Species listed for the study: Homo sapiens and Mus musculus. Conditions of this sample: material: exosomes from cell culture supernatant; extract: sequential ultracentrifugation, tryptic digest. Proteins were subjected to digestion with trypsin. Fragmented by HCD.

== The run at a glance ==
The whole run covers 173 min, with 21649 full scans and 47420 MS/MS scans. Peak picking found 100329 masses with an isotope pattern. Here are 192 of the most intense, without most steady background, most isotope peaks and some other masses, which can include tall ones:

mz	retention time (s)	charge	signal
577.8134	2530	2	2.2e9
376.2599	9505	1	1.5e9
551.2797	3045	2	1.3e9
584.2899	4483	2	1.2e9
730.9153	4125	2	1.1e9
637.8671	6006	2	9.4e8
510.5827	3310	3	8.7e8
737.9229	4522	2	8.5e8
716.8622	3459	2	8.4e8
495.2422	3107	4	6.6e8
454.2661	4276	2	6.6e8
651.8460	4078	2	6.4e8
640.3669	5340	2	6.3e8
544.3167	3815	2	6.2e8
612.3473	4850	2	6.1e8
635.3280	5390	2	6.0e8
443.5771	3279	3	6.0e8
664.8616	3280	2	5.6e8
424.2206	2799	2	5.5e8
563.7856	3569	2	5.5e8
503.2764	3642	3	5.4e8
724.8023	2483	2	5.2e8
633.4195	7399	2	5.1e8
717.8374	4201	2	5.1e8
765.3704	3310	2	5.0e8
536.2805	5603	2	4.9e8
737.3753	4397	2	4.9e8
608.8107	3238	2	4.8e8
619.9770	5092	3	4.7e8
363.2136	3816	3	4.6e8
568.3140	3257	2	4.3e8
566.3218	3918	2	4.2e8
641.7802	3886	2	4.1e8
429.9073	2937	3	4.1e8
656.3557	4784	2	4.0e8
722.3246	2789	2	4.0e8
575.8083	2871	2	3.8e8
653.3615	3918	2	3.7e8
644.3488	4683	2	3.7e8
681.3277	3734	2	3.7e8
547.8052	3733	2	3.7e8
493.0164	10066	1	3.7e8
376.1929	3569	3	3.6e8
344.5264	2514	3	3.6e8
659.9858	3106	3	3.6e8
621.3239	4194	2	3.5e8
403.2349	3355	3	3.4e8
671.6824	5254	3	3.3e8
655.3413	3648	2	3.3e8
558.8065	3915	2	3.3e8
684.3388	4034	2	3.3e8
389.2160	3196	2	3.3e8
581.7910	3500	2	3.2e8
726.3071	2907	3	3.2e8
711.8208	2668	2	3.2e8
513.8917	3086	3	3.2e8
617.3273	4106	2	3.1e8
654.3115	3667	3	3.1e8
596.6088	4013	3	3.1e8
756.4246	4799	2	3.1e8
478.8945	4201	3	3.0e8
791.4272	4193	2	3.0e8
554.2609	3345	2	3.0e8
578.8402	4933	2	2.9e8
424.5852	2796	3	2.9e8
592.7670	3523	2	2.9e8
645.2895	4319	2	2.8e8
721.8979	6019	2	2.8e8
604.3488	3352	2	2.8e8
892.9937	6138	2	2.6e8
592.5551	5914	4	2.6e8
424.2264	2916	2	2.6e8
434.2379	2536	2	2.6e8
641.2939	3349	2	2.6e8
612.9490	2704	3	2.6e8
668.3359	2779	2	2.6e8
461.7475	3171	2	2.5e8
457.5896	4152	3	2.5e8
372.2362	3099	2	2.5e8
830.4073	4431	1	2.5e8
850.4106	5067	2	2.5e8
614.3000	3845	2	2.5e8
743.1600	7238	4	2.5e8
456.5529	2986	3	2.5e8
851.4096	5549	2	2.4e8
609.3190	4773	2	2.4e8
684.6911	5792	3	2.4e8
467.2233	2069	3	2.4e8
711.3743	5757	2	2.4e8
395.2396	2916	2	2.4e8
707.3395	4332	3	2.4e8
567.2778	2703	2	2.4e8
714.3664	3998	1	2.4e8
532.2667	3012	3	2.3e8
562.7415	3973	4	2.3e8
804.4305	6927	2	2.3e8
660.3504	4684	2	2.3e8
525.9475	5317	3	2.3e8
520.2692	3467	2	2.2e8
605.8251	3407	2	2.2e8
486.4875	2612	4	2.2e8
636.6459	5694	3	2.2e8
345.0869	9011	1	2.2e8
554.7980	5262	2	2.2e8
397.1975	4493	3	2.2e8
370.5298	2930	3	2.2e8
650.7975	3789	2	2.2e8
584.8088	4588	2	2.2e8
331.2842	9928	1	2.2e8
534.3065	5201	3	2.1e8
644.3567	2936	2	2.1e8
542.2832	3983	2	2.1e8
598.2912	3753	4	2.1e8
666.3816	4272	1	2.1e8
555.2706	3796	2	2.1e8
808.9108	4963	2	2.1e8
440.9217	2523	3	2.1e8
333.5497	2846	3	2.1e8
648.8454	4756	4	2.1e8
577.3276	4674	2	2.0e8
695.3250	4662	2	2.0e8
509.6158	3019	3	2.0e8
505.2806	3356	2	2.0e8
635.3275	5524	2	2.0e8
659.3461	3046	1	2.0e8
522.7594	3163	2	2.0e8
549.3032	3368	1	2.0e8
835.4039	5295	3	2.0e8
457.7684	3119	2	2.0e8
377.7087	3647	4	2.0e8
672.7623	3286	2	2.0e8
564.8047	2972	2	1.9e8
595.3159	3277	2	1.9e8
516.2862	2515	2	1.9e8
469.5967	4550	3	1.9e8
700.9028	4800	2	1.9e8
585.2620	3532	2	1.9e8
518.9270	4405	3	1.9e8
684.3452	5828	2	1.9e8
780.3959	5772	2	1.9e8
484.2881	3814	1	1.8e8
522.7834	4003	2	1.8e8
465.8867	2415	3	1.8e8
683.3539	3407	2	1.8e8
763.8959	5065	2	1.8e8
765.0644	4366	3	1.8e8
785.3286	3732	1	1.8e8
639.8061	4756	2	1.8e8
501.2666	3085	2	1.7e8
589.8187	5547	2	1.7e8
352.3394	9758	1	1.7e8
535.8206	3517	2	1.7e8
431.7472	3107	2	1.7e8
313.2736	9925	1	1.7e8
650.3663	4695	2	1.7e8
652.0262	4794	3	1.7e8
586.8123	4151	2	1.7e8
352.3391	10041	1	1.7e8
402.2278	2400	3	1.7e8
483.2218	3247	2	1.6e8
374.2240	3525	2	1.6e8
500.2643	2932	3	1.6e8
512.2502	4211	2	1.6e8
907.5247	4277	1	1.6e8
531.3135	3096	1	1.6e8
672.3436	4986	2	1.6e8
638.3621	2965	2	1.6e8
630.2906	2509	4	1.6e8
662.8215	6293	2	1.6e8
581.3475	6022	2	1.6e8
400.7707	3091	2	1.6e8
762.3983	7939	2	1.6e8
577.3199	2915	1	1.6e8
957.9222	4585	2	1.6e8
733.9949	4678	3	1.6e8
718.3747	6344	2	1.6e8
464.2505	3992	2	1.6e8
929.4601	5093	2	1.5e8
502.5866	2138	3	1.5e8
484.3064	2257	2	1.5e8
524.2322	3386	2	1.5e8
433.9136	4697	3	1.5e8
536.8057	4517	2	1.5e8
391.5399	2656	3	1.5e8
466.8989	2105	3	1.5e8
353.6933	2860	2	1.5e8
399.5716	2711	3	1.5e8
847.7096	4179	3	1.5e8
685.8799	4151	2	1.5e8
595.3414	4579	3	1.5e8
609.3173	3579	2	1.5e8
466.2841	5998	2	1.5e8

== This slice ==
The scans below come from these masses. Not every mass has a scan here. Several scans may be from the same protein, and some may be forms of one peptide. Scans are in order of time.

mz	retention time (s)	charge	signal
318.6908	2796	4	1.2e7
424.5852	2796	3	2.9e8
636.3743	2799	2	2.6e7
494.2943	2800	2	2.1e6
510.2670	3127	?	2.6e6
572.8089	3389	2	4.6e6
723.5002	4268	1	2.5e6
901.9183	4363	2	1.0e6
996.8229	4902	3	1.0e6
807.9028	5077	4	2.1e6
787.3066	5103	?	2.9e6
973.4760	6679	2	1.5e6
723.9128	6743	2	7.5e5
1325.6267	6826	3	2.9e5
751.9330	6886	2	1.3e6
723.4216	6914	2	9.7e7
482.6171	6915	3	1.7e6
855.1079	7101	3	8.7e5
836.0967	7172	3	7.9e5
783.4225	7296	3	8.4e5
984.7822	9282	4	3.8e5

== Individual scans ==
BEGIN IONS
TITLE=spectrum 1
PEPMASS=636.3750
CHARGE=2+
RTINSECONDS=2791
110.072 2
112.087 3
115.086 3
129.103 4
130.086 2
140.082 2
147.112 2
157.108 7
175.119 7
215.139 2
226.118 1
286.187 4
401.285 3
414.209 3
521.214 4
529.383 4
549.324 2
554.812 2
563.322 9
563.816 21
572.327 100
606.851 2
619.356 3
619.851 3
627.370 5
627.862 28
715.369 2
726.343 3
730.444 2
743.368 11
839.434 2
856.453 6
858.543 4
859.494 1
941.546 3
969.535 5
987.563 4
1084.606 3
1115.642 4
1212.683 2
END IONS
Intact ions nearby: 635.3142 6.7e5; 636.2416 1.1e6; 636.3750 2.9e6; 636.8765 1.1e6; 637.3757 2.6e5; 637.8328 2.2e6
Possible peptides:
#1 RQESLELIRK 99%
Peak annotations: 112.09 -> Imm-R-NH3 | 129.10 -> y1-H2O | 130.09 -> y1-NH3 | 147.11 -> y1 | 286.19 -> y2-NH3 | 414.21 -> b3 | 529.38 -> y4 | 549.32 -> y9-H2O(2+) | 554.81 -> b9-NH3(2+) | 563.32 -> b9(2+) | 627.37 -> p-H2O(2+) | 627.86 -> p-NH3(2+) | 715.37 -> a6 | 726.34 -> b6-NH3 | 743.37 -> b6 | 856.45 -> b7 | 858.54 -> y7 | 941.55 -> a8 | 969.54 -> b8 | 1115.64 -> y9

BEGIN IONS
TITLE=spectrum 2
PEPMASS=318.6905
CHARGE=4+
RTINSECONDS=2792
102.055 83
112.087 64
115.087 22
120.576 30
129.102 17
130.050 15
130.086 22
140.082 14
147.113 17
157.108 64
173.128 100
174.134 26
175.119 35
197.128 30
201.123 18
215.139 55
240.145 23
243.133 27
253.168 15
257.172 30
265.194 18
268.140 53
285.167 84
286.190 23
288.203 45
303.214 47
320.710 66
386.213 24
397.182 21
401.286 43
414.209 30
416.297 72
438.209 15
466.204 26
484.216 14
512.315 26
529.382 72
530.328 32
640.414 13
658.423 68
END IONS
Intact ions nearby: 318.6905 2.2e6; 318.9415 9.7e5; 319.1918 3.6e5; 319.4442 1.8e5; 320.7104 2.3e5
Same neutral mass as scan 1, in a different charge state and at about the same time. The peaks in common include scan 1's b3, y1 and y4.
Possible peptides:
#1 RQESLELIRK 99%
Peak annotations: 102.06 -> Imm-E | 112.09 -> Imm-R-NH3 | 129.10 -> y1-H2O | 130.09 -> y1-NH3 | 147.11 -> y1 | 173.13 -> int(SL-CO) | 201.12 -> int(SL) | 215.14 -> int(LE-CO) | 243.13 -> int(LE) | 257.17 -> a2 | 265.19 -> y4(2+) | 268.14 -> b2-NH3 | 285.17 -> b2 | 286.19 -> y2-NH3 | 303.21 -> y2 | 320.71 -> y5-H2O(2+) | 386.21 -> a3 | 397.18 -> b3-NH3 | 414.21 -> b3 | 416.30 -> y3 | 484.22 -> b4-NH3 | 512.32 -> int(ELIR) | 529.38 -> y4 | 640.41 -> y5-H2O | 658.42 -> y5

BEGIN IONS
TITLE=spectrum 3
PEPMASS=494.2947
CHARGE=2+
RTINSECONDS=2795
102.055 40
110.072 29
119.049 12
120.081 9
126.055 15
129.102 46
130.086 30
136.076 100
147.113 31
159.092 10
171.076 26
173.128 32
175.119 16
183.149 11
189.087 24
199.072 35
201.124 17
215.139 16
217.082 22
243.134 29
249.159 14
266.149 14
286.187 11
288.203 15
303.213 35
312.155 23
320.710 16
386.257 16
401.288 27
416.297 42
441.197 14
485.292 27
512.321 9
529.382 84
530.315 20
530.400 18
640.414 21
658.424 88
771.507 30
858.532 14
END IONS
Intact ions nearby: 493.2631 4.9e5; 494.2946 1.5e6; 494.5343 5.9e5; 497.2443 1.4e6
Compared with scan 2, this peptide measures about 284.16 Da lighter. Shared peaks include scan 2's y1, y2, y3, y4 and y5.
Possible peptides:
#1 ESLELIRK 99%
Peak annotations: 102.06 -> a1 | 129.10 -> y1-H2O | 130.09 -> y1-NH3 | 147.11 -> y1 | 173.13 -> int(SL-CO) | 189.09 -> a2 | 199.07 -> b2-H2O | 201.12 -> int(SL) | 215.14 -> int(LE-CO) | 217.08 -> b2 | 243.13 -> int(LE) | 286.19 -> y2-NH3 | 303.21 -> y2 | 312.16 -> b3-H2O | 320.71 -> y5-H2O(2+) | 386.26 -> y6(2+) | 416.30 -> y3 | 441.20 -> b4-H2O | 485.29 -> p-H2O(2+) | 512.32 -> int(ELIR) | 529.38 -> y4 | 640.41 -> y5-H2O | 658.42 -> y5 | 771.51 -> y6 | 858.53 -> y7

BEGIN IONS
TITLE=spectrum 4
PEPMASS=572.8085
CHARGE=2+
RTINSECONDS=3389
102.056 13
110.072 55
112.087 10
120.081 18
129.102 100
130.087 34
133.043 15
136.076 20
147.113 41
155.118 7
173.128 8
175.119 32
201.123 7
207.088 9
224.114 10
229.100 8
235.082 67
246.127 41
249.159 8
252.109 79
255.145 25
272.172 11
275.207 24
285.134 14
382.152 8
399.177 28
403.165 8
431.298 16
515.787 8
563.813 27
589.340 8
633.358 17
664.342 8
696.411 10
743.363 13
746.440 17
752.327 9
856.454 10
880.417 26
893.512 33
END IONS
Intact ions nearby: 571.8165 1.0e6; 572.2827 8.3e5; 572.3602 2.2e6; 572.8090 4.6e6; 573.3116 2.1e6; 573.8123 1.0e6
Possible peptides:
#1 NHFISDGVKK 99%
Peak annotations: 110.07 -> Imm-H | 120.08 -> Imm-F | 129.10 -> y1-H2O | 130.09 -> y1-NH3 | 147.11 -> y1 | 173.13 -> int(IS-CO) | 201.12 -> int(IS) | 224.11 -> a2 | 235.08 -> b2-NH3 | 252.11 -> b2 | 275.21 -> y2 | 285.13 -> int(HF) | 382.15 -> b3-NH3 | 399.18 -> b3 | 431.30 -> y4 | 515.79 -> y9(2+) | 633.36 -> y6 | 746.44 -> y7 | 893.51 -> y8

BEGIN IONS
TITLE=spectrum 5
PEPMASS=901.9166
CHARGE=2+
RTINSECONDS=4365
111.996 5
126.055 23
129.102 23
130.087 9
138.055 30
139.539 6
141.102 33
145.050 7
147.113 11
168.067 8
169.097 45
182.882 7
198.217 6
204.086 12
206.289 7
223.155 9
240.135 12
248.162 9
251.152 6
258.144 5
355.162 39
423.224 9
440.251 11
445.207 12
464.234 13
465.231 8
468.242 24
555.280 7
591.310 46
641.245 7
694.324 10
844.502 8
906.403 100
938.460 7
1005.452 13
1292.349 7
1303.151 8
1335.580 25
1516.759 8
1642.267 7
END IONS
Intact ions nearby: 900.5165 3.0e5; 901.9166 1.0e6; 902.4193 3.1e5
Possible peptides:
#1 PAADLSDQVPDTESETK 99%
Peak annotations: 129.10 -> y1-H2O | 130.09 -> y1-NH3 | 141.10 -> a2 | 147.11 -> y1 | 169.10 -> b2 | 240.14 -> b3 | 248.16 -> y2 | 355.16 -> b4 | 440.25 -> a5 | 464.23 -> y4 | 468.24 -> b5 | 555.28 -> b6 | 694.32 -> y6 | 906.40 -> y8 | 1335.58 -> y12

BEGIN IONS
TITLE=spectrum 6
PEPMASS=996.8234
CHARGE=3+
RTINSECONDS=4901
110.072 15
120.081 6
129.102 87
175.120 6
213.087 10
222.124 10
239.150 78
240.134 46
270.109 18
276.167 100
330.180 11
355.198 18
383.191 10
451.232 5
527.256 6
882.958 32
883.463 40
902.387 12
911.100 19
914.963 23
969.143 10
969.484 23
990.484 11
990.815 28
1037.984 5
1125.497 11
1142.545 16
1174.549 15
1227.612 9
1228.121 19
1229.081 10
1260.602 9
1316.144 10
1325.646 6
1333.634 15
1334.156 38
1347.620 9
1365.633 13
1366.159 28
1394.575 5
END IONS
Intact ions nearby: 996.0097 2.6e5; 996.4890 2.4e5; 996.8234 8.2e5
Possible peptides:
#1 QKPDGIFQEDGPVIHQEM[+15.9949]IGGFRDTR as its M+2 isotope 55%
Peak annotations: 110.07 -> Imm-H | 120.08 -> b2-H2O(2+) | 175.12 -> y1 | 239.15 -> b2-H2O | 240.13 -> b2-NH3 | 270.11 -> int(PDG) | 276.17 -> y2 | 383.19 -> int(PDGI) | 451.23 -> b4-H2O | 882.96 -> y16-CH4SO(2+) | 883.46 -> y16-CH4SO(2+) M+1 | 914.96 -> y16(2+) | 990.48 -> p-NH3(3+) | 990.82 -> p-NH3(3+) M+1 | 1174.55 -> y20(2+) | 1325.65 -> y11 | 1347.62 -> b24-NH3(2+) | 1365.63 -> y24(2+)

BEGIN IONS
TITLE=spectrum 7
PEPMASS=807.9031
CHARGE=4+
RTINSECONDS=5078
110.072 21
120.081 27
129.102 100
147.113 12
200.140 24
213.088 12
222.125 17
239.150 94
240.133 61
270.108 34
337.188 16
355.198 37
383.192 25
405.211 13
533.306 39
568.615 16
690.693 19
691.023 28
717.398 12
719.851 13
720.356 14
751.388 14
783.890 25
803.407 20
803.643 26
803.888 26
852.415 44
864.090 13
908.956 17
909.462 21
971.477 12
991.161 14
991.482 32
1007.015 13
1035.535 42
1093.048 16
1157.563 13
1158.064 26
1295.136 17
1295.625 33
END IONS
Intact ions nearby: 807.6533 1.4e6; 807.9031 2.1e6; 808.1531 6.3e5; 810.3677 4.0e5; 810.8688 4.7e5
Possible peptides:
#1 QKPDGIFQEDGPVIHQEMIGGFRDTREK as its M+1 isotope 85%
Peak annotations: 110.07 -> Imm-H | 120.08 -> Imm-F | 129.10 -> y1-H2O | 147.11 -> y1 | 213.09 -> int(PD) | 239.15 -> b2-H2O | 240.13 -> b2-NH3 | 270.11 -> int(PDG) | 337.19 -> b3-NH3 | 383.19 -> int(PDGI) | 533.31 -> y4 | 568.62 -> y14(3+) | 690.69 -> y18(3+) | 691.02 -> y18(3+) M+1 | 719.85 -> y12(2+) | 720.36 -> y12(2+) M+1 | 783.89 -> y13(2+) | 803.41 -> p-NH3(4+) | 852.42 -> y14(2+) | 908.96 -> y15(2+) | 909.46 -> y15(2+) M+1 | 991.16 -> y26(3+) | 991.48 -> y8-NH3 | 1007.02 -> y17(2+) | 1035.54 -> y18(2+) | 1093.05 -> y19(2+) | 1157.56 -> y20(2+) | 1158.06 -> y20(2+) M+1 | 1295.14 -> y22(2+)

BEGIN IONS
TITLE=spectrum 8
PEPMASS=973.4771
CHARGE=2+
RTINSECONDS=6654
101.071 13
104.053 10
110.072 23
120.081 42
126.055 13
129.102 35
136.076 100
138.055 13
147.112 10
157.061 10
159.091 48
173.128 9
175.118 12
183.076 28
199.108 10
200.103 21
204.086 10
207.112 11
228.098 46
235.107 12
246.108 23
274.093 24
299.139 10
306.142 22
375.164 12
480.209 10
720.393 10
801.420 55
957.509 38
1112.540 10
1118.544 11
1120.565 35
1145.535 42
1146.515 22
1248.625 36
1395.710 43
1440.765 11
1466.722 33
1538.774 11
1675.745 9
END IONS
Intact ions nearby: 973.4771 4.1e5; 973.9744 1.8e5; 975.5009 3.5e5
Possible peptides:
#1 SSAYAAFQYRPPSTWLT 90%
Peak annotations: 101.07 -> Imm-Q | 120.08 -> Imm-F | 136.08 -> Imm-Y | 157.06 -> b2-H2O | 159.09 -> Imm-W | 207.11 -> int(AY-CO) | 228.10 -> b3-H2O | 235.11 -> int(AY) | 246.11 -> b3 | 306.14 -> int(AYA) | 375.16 -> int(STW) | 480.21 -> b5 | 801.42 -> y7 | 957.51 -> y8 | 1120.57 -> y9 | 1145.54 -> b10 | 1248.63 -> y10 | 1395.71 -> y11 | 1466.72 -> y12

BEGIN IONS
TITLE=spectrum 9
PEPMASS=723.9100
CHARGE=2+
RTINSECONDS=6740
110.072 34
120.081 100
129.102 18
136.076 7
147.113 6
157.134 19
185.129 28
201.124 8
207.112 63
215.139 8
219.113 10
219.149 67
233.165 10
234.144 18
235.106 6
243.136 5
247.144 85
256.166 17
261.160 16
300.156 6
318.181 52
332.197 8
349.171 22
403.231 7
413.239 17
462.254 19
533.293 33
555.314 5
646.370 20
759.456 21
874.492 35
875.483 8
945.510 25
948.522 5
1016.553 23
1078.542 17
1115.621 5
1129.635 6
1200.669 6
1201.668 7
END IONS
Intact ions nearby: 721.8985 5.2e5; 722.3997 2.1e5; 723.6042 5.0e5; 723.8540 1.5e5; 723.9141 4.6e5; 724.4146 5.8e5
Possible peptides:
#1 VFALAAN[+0.9840]LIAIDSK 99%
Peak annotations: 120.08 -> Imm-F | 129.10 -> y1-H2O | 147.11 -> y1 | 157.13 -> int(AL-CO) | 185.13 -> int(AL) | 219.11 -> int(FA) | 219.15 -> a2 | 234.14 -> y2 | 247.14 -> b2 | 256.17 -> int(ALA) | 300.16 -> int(AN[+0.9840]L) | 318.18 -> b3 | 332.20 -> int(FAL) | 349.17 -> y3 | 403.23 -> int(FALA) | 413.24 -> int(AN[+0.9840]LI) | 462.25 -> y4 | 533.29 -> y5 | 646.37 -> y6 | 759.46 -> y7 | 874.49 -> y8 | 945.51 -> y9 | 1016.55 -> y10 | 1129.64 -> y11 | 1200.67 -> y12 | 1201.67 -> y12 M+1

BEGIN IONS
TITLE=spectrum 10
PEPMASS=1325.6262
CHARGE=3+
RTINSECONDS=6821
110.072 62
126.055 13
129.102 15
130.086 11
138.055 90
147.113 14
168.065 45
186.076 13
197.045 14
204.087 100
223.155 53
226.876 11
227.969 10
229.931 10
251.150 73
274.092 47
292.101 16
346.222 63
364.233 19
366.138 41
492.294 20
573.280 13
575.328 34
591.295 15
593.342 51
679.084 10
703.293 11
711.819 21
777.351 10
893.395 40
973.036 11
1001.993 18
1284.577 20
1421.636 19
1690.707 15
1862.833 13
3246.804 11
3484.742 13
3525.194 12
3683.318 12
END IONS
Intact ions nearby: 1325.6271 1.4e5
Possible peptides:
#1 HLIQTPSGC[+57.0215]GEQNMIGM[+15.9949]TPTVIAVHYLDSTDQWEK as its M+2 isotope 75%
#2 HLIQTPSGC[+57.0215]GEQNM[+15.9949]IGMTPTVIAVHYLDSTDQWEK as its M+2 isotope 10%
The doubt is over which residue is modified.
Peak annotations for the first candidate: 110.07 -> Imm-H | 129.10 -> y1-H2O | 130.09 -> y1-NH3 | 147.11 -> y1 | 223.16 -> a2 | 251.15 -> b2 | 346.22 -> b3-H2O | 364.23 -> b3 | 492.29 -> b4 | 575.33 -> b5-H2O | 593.34 -> b5 | 711.82 -> b13(2+) | 777.35 -> b14(2+) | 893.40 -> y7 | 1284.58 -> y10 | 1421.64 -> y11

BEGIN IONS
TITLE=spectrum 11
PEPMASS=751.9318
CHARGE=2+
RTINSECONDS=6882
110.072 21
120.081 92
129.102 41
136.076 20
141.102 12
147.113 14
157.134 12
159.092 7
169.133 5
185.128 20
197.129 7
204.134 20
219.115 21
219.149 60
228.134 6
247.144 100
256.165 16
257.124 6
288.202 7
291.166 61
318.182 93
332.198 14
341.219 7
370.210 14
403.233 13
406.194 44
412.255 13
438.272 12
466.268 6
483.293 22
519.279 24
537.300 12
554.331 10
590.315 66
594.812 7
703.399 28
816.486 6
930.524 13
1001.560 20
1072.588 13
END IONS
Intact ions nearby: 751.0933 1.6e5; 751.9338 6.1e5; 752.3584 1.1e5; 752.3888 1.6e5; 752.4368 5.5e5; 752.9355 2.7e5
Possible peptides:
#1 VFALAANLIAIDSK[+57.0215] 30%
#2 VFALAANLIAID[+57.0215]SK 10%
The doubt is over which residue is modified.
Peak annotations for the first candidate: 120.08 -> Imm-F | 157.13 -> int(AL-CO) | 185.13 -> int(AL) | 204.13 -> y1 | 219.12 -> int(FA) | 219.15 -> a2 | 228.13 -> int(NL) | 247.14 -> b2 | 256.17 -> int(ALA) | 257.12 -> int(AAN) | 291.17 -> y2 | 318.18 -> b3 | 332.20 -> int(FAL) | 341.22 -> int(NLI) | 370.21 -> int(LAAN) | 403.23 -> int(FALA) | 406.19 -> y3 | 412.26 -> int(ANLI) | 519.28 -> y4 | 590.32 -> y5 | 703.40 -> y6 | 816.49 -> y7 | 930.52 -> y8 | 1001.56 -> y9

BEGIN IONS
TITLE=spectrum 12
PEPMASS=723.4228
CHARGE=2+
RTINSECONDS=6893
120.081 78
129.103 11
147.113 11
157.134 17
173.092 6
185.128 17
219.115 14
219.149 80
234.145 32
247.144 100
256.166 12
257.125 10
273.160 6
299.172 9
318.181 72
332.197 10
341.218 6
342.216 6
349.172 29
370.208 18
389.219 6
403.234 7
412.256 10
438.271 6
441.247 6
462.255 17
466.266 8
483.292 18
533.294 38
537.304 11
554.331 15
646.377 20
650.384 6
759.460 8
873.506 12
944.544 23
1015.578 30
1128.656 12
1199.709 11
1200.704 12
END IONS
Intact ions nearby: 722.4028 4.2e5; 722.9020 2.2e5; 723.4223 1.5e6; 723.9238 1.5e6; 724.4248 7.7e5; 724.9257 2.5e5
Against scan 9, this peptide measures about 0.97 Da lighter. Shared peaks include scan 9's b3, y1, y2, y3, y4, y5, y6 and y7. Moved by the same mass: that scan's y8 to 873.51, y9 to 944.54, y10 to 1015.58, y11 to 1128.66, y12 to 1199.71.
Possible peptides:
#1 VFALAANLIAIDSK 99%
Peak annotations: 120.08 -> Imm-F | 129.10 -> y1-H2O | 147.11 -> y1 | 157.13 -> int(AL-CO) | 185.13 -> int(AL) | 219.12 -> int(FA) | 219.15 -> a2 | 234.15 -> y2 | 247.14 -> b2 | 256.17 -> int(ALA) | 257.13 -> int(AAN) | 299.17 -> int(ANL) | 318.18 -> b3 | 332.20 -> int(FAL) | 341.22 -> int(NLI) | 349.17 -> y3 | 370.21 -> int(LAAN) | 403.23 -> int(FALA) | 412.26 -> int(ANLI) | 462.26 -> y4 | 533.29 -> y5 | 646.38 -> y6 | 759.46 -> y7 | 873.51 -> y8 | 944.54 -> y9 | 1015.58 -> y10 | 1128.66 -> y11 | 1199.71 -> y12 | 1200.70 -> y12 M+1

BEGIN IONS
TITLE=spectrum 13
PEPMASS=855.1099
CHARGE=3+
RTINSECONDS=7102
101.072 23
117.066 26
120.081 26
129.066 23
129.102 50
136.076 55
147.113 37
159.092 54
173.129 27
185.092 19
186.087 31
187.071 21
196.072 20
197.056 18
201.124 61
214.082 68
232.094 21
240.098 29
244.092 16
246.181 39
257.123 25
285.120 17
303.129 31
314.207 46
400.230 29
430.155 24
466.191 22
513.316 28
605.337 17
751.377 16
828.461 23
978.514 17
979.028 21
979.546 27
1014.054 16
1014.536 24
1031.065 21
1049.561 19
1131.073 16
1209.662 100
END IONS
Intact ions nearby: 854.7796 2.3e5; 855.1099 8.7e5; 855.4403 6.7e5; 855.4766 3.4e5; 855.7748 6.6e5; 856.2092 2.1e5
Possible peptides:
#1 [+57.0215]-SSAYAAFQYRPPSTWLTAYVVK 40%
Peak annotations: 101.07 -> Imm-Q | 117.07 -> a1 | 120.08 -> Imm-F | 129.10 -> y1-H2O | 136.08 -> Imm-Y | 147.11 -> y1 | 159.09 -> Imm-W | 173.13 -> y3(2+) | 185.09 -> int(PS) | 214.08 -> b2-H2O | 232.09 -> b2 | 246.18 -> y2 | 285.12 -> b3-H2O | 303.13 -> b3 | 466.19 -> b4 | 978.51 -> y16(2+) | 979.55 -> y8 | 1014.05 -> y17(2+) | 1049.56 -> y18(2+) | 1131.07 -> y19(2+)

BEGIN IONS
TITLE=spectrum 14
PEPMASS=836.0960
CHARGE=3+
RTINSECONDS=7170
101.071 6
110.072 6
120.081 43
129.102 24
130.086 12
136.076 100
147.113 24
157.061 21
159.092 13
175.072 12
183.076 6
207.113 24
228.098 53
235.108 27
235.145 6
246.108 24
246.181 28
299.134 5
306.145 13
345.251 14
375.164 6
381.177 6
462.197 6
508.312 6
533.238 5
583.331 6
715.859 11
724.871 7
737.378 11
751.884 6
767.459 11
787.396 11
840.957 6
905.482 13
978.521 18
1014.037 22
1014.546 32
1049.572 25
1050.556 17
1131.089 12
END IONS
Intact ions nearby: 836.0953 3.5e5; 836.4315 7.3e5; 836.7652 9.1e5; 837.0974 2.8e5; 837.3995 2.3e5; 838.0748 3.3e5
Possible peptides:
#1 SSAYAAFQYRPPSTWLTAYVVK 90%
Peak annotations: 101.07 -> Imm-Q | 120.08 -> Imm-F | 129.10 -> y1-H2O | 130.09 -> y1-NH3 | 136.08 -> Imm-Y | 147.11 -> y1 | 157.06 -> b2-H2O | 159.09 -> Imm-W | 175.07 -> b2 | 207.11 -> int(AY-CO) | 228.10 -> b3-H2O | 235.11 -> int(AY) | 246.11 -> b3 | 246.18 -> y2 | 306.15 -> int(AYA) | 345.25 -> y3 | 375.16 -> int(STW) | 462.20 -> b5-H2O | 508.31 -> y4 | 533.24 -> b6-H2O | 840.96 -> y14(2+) | 978.52 -> y16(2+) | 1014.04 -> y17(2+) | 1014.55 -> y17(2+) M+1 | 1131.09 -> y19(2+)

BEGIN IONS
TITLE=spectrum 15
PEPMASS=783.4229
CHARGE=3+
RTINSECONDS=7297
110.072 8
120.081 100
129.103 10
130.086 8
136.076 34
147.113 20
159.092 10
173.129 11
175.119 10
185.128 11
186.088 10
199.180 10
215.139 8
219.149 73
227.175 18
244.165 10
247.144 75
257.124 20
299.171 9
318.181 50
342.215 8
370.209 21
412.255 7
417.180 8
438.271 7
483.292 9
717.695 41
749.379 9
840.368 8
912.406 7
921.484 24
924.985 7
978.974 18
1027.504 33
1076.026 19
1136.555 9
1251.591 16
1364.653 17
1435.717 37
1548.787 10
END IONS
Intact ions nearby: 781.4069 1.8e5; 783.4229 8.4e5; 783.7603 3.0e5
Possible peptides:
#1 VFALAANLIAIDSK[+57.0215]DLC[+57.0215]ETVK 20%
#2 VFALAANLIAIDSKD[+57.0215]LC[+57.0215]ETVK 15%
The doubt is over which residue is modified.
Peak annotations for the first candidate: 120.08 -> Imm-F | 129.10 -> y1-H2O | 130.09 -> y1-NH3 | 147.11 -> y1 | 185.13 -> int(AL) | 186.09 -> int(AN) | 199.18 -> int(LI-CO) | 219.15 -> a2 | 227.18 -> int(LI) | 247.14 -> b2 | 257.12 -> int(AAN) | 299.17 -> int(ANL) | 318.18 -> b3 | 370.21 -> int(LAAN) | 412.26 -> int(ANLI) | 749.38 -> y6 | 1136.56 -> y9 | 1251.59 -> y10 | 1364.65 -> y11 | 1435.72 -> y12 | 1548.79 -> y13

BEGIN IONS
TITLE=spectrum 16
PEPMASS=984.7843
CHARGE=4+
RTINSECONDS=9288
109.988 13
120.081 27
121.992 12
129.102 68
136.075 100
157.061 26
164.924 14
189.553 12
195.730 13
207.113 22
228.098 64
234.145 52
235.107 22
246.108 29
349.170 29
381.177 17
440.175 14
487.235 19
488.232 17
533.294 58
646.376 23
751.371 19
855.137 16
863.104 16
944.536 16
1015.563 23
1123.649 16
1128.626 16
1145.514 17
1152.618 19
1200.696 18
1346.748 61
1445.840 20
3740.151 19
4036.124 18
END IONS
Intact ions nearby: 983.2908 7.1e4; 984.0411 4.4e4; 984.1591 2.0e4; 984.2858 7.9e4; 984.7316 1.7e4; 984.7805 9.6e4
Possible peptides:
#1 SSAYAAFQYRPPSTWLTAYVVKVFALAANLIAIDSK as its M+3 isotope 90%
Peak annotations: 120.08 -> Imm-F | 129.10 -> y1-H2O | 136.08 -> Imm-Y | 157.06 -> b2-H2O | 207.11 -> int(AY-CO) | 228.10 -> b3-H2O | 234.15 -> y2 | 235.11 -> int(AY) | 246.11 -> b3 | 349.17 -> y3 | 533.29 -> y5 | 646.38 -> y6 | 863.10 -> b23(3+) | 944.54 -> y9 | 1015.56 -> y10 | 1346.75 -> y13 | 1445.84 -> y14

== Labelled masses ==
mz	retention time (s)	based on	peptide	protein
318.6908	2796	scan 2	RQESLELIRK	C3 of Bos taurus, a contaminant
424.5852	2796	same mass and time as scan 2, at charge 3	RQESLELIRK	C3 of Bos taurus, a contaminant
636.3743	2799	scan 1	RQESLELIRK	C3 of Bos taurus, a contaminant
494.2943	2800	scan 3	ESLELIRK	C3 of Bos taurus, a contaminant
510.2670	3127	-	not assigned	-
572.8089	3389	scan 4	NHFISDGVKK	C3 of Bos taurus, a contaminant
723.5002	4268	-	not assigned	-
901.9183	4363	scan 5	PAADLSDQVPDTESETK	C3 of Bos taurus, a contaminant
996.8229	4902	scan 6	QKPDGIFQEDGPVIHQEM[+15.9949]IGGFRDTR as its M+2 isotope (uncertain)	C3 of Bos taurus, a contaminant, if the peptide is right
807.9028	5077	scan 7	QKPDGIFQEDGPVIHQEMIGGFRDTREK as its M+1 isotope	C3 of Bos taurus, a contaminant
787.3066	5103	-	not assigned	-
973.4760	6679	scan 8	SSAYAAFQYRPPSTWLT	C3 of Bos taurus, a contaminant
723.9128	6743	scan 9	VFALAAN[+0.9840]LIAIDSK	C3 of Bos taurus, a contaminant
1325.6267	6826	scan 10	HLIQTPSGC[+57.0215]GEQNMIGM[+15.9949]TPTVIAVHYLDSTDQWEK as its M+2 isotope (site uncertain)	C3 of Bos taurus, a contaminant
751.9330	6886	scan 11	VFALAANLIAIDSK[+57.0215] (only a guess)	C3 of Bos taurus, a contaminant, if the peptide is right
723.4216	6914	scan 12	VFALAANLIAIDSK	C3 of Bos taurus, a contaminant
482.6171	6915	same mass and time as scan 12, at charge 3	VFALAANLIAIDSK	C3 of Bos taurus, a contaminant
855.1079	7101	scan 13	[+57.0215]-SSAYAAFQYRPPSTWLTAYVVK (only a guess)	C3 of Bos taurus, a contaminant, if the peptide is right
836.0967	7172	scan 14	SSAYAAFQYRPPSTWLTAYVVK	C3 of Bos taurus, a contaminant
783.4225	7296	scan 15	VFALAANLIAIDSK[+57.0215]DLC[+57.0215]ETVK (only a guess)	C3 of Bos taurus, a contaminant, if the peptide is right
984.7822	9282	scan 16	SSAYAAFQYRPPSTWLTAYVVKVFALAANLIAIDSK as its M+3 isotope	C3 of Bos taurus, a contaminant

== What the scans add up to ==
- Scans 1, 2, 3, 4, 5, 7, 8, 9, 10, 12, 14 and 16: 10 peptides of Complement C3 (C3, Q2UVX4, Bos taurus), a common contaminant. These scans cover residues 917-926, 962-978, 1001-1035, 1041-1050, 1062-1097 and 1111-1138 of its 1661 residues. Scans 6, 11, 13 and 15 may belong here too.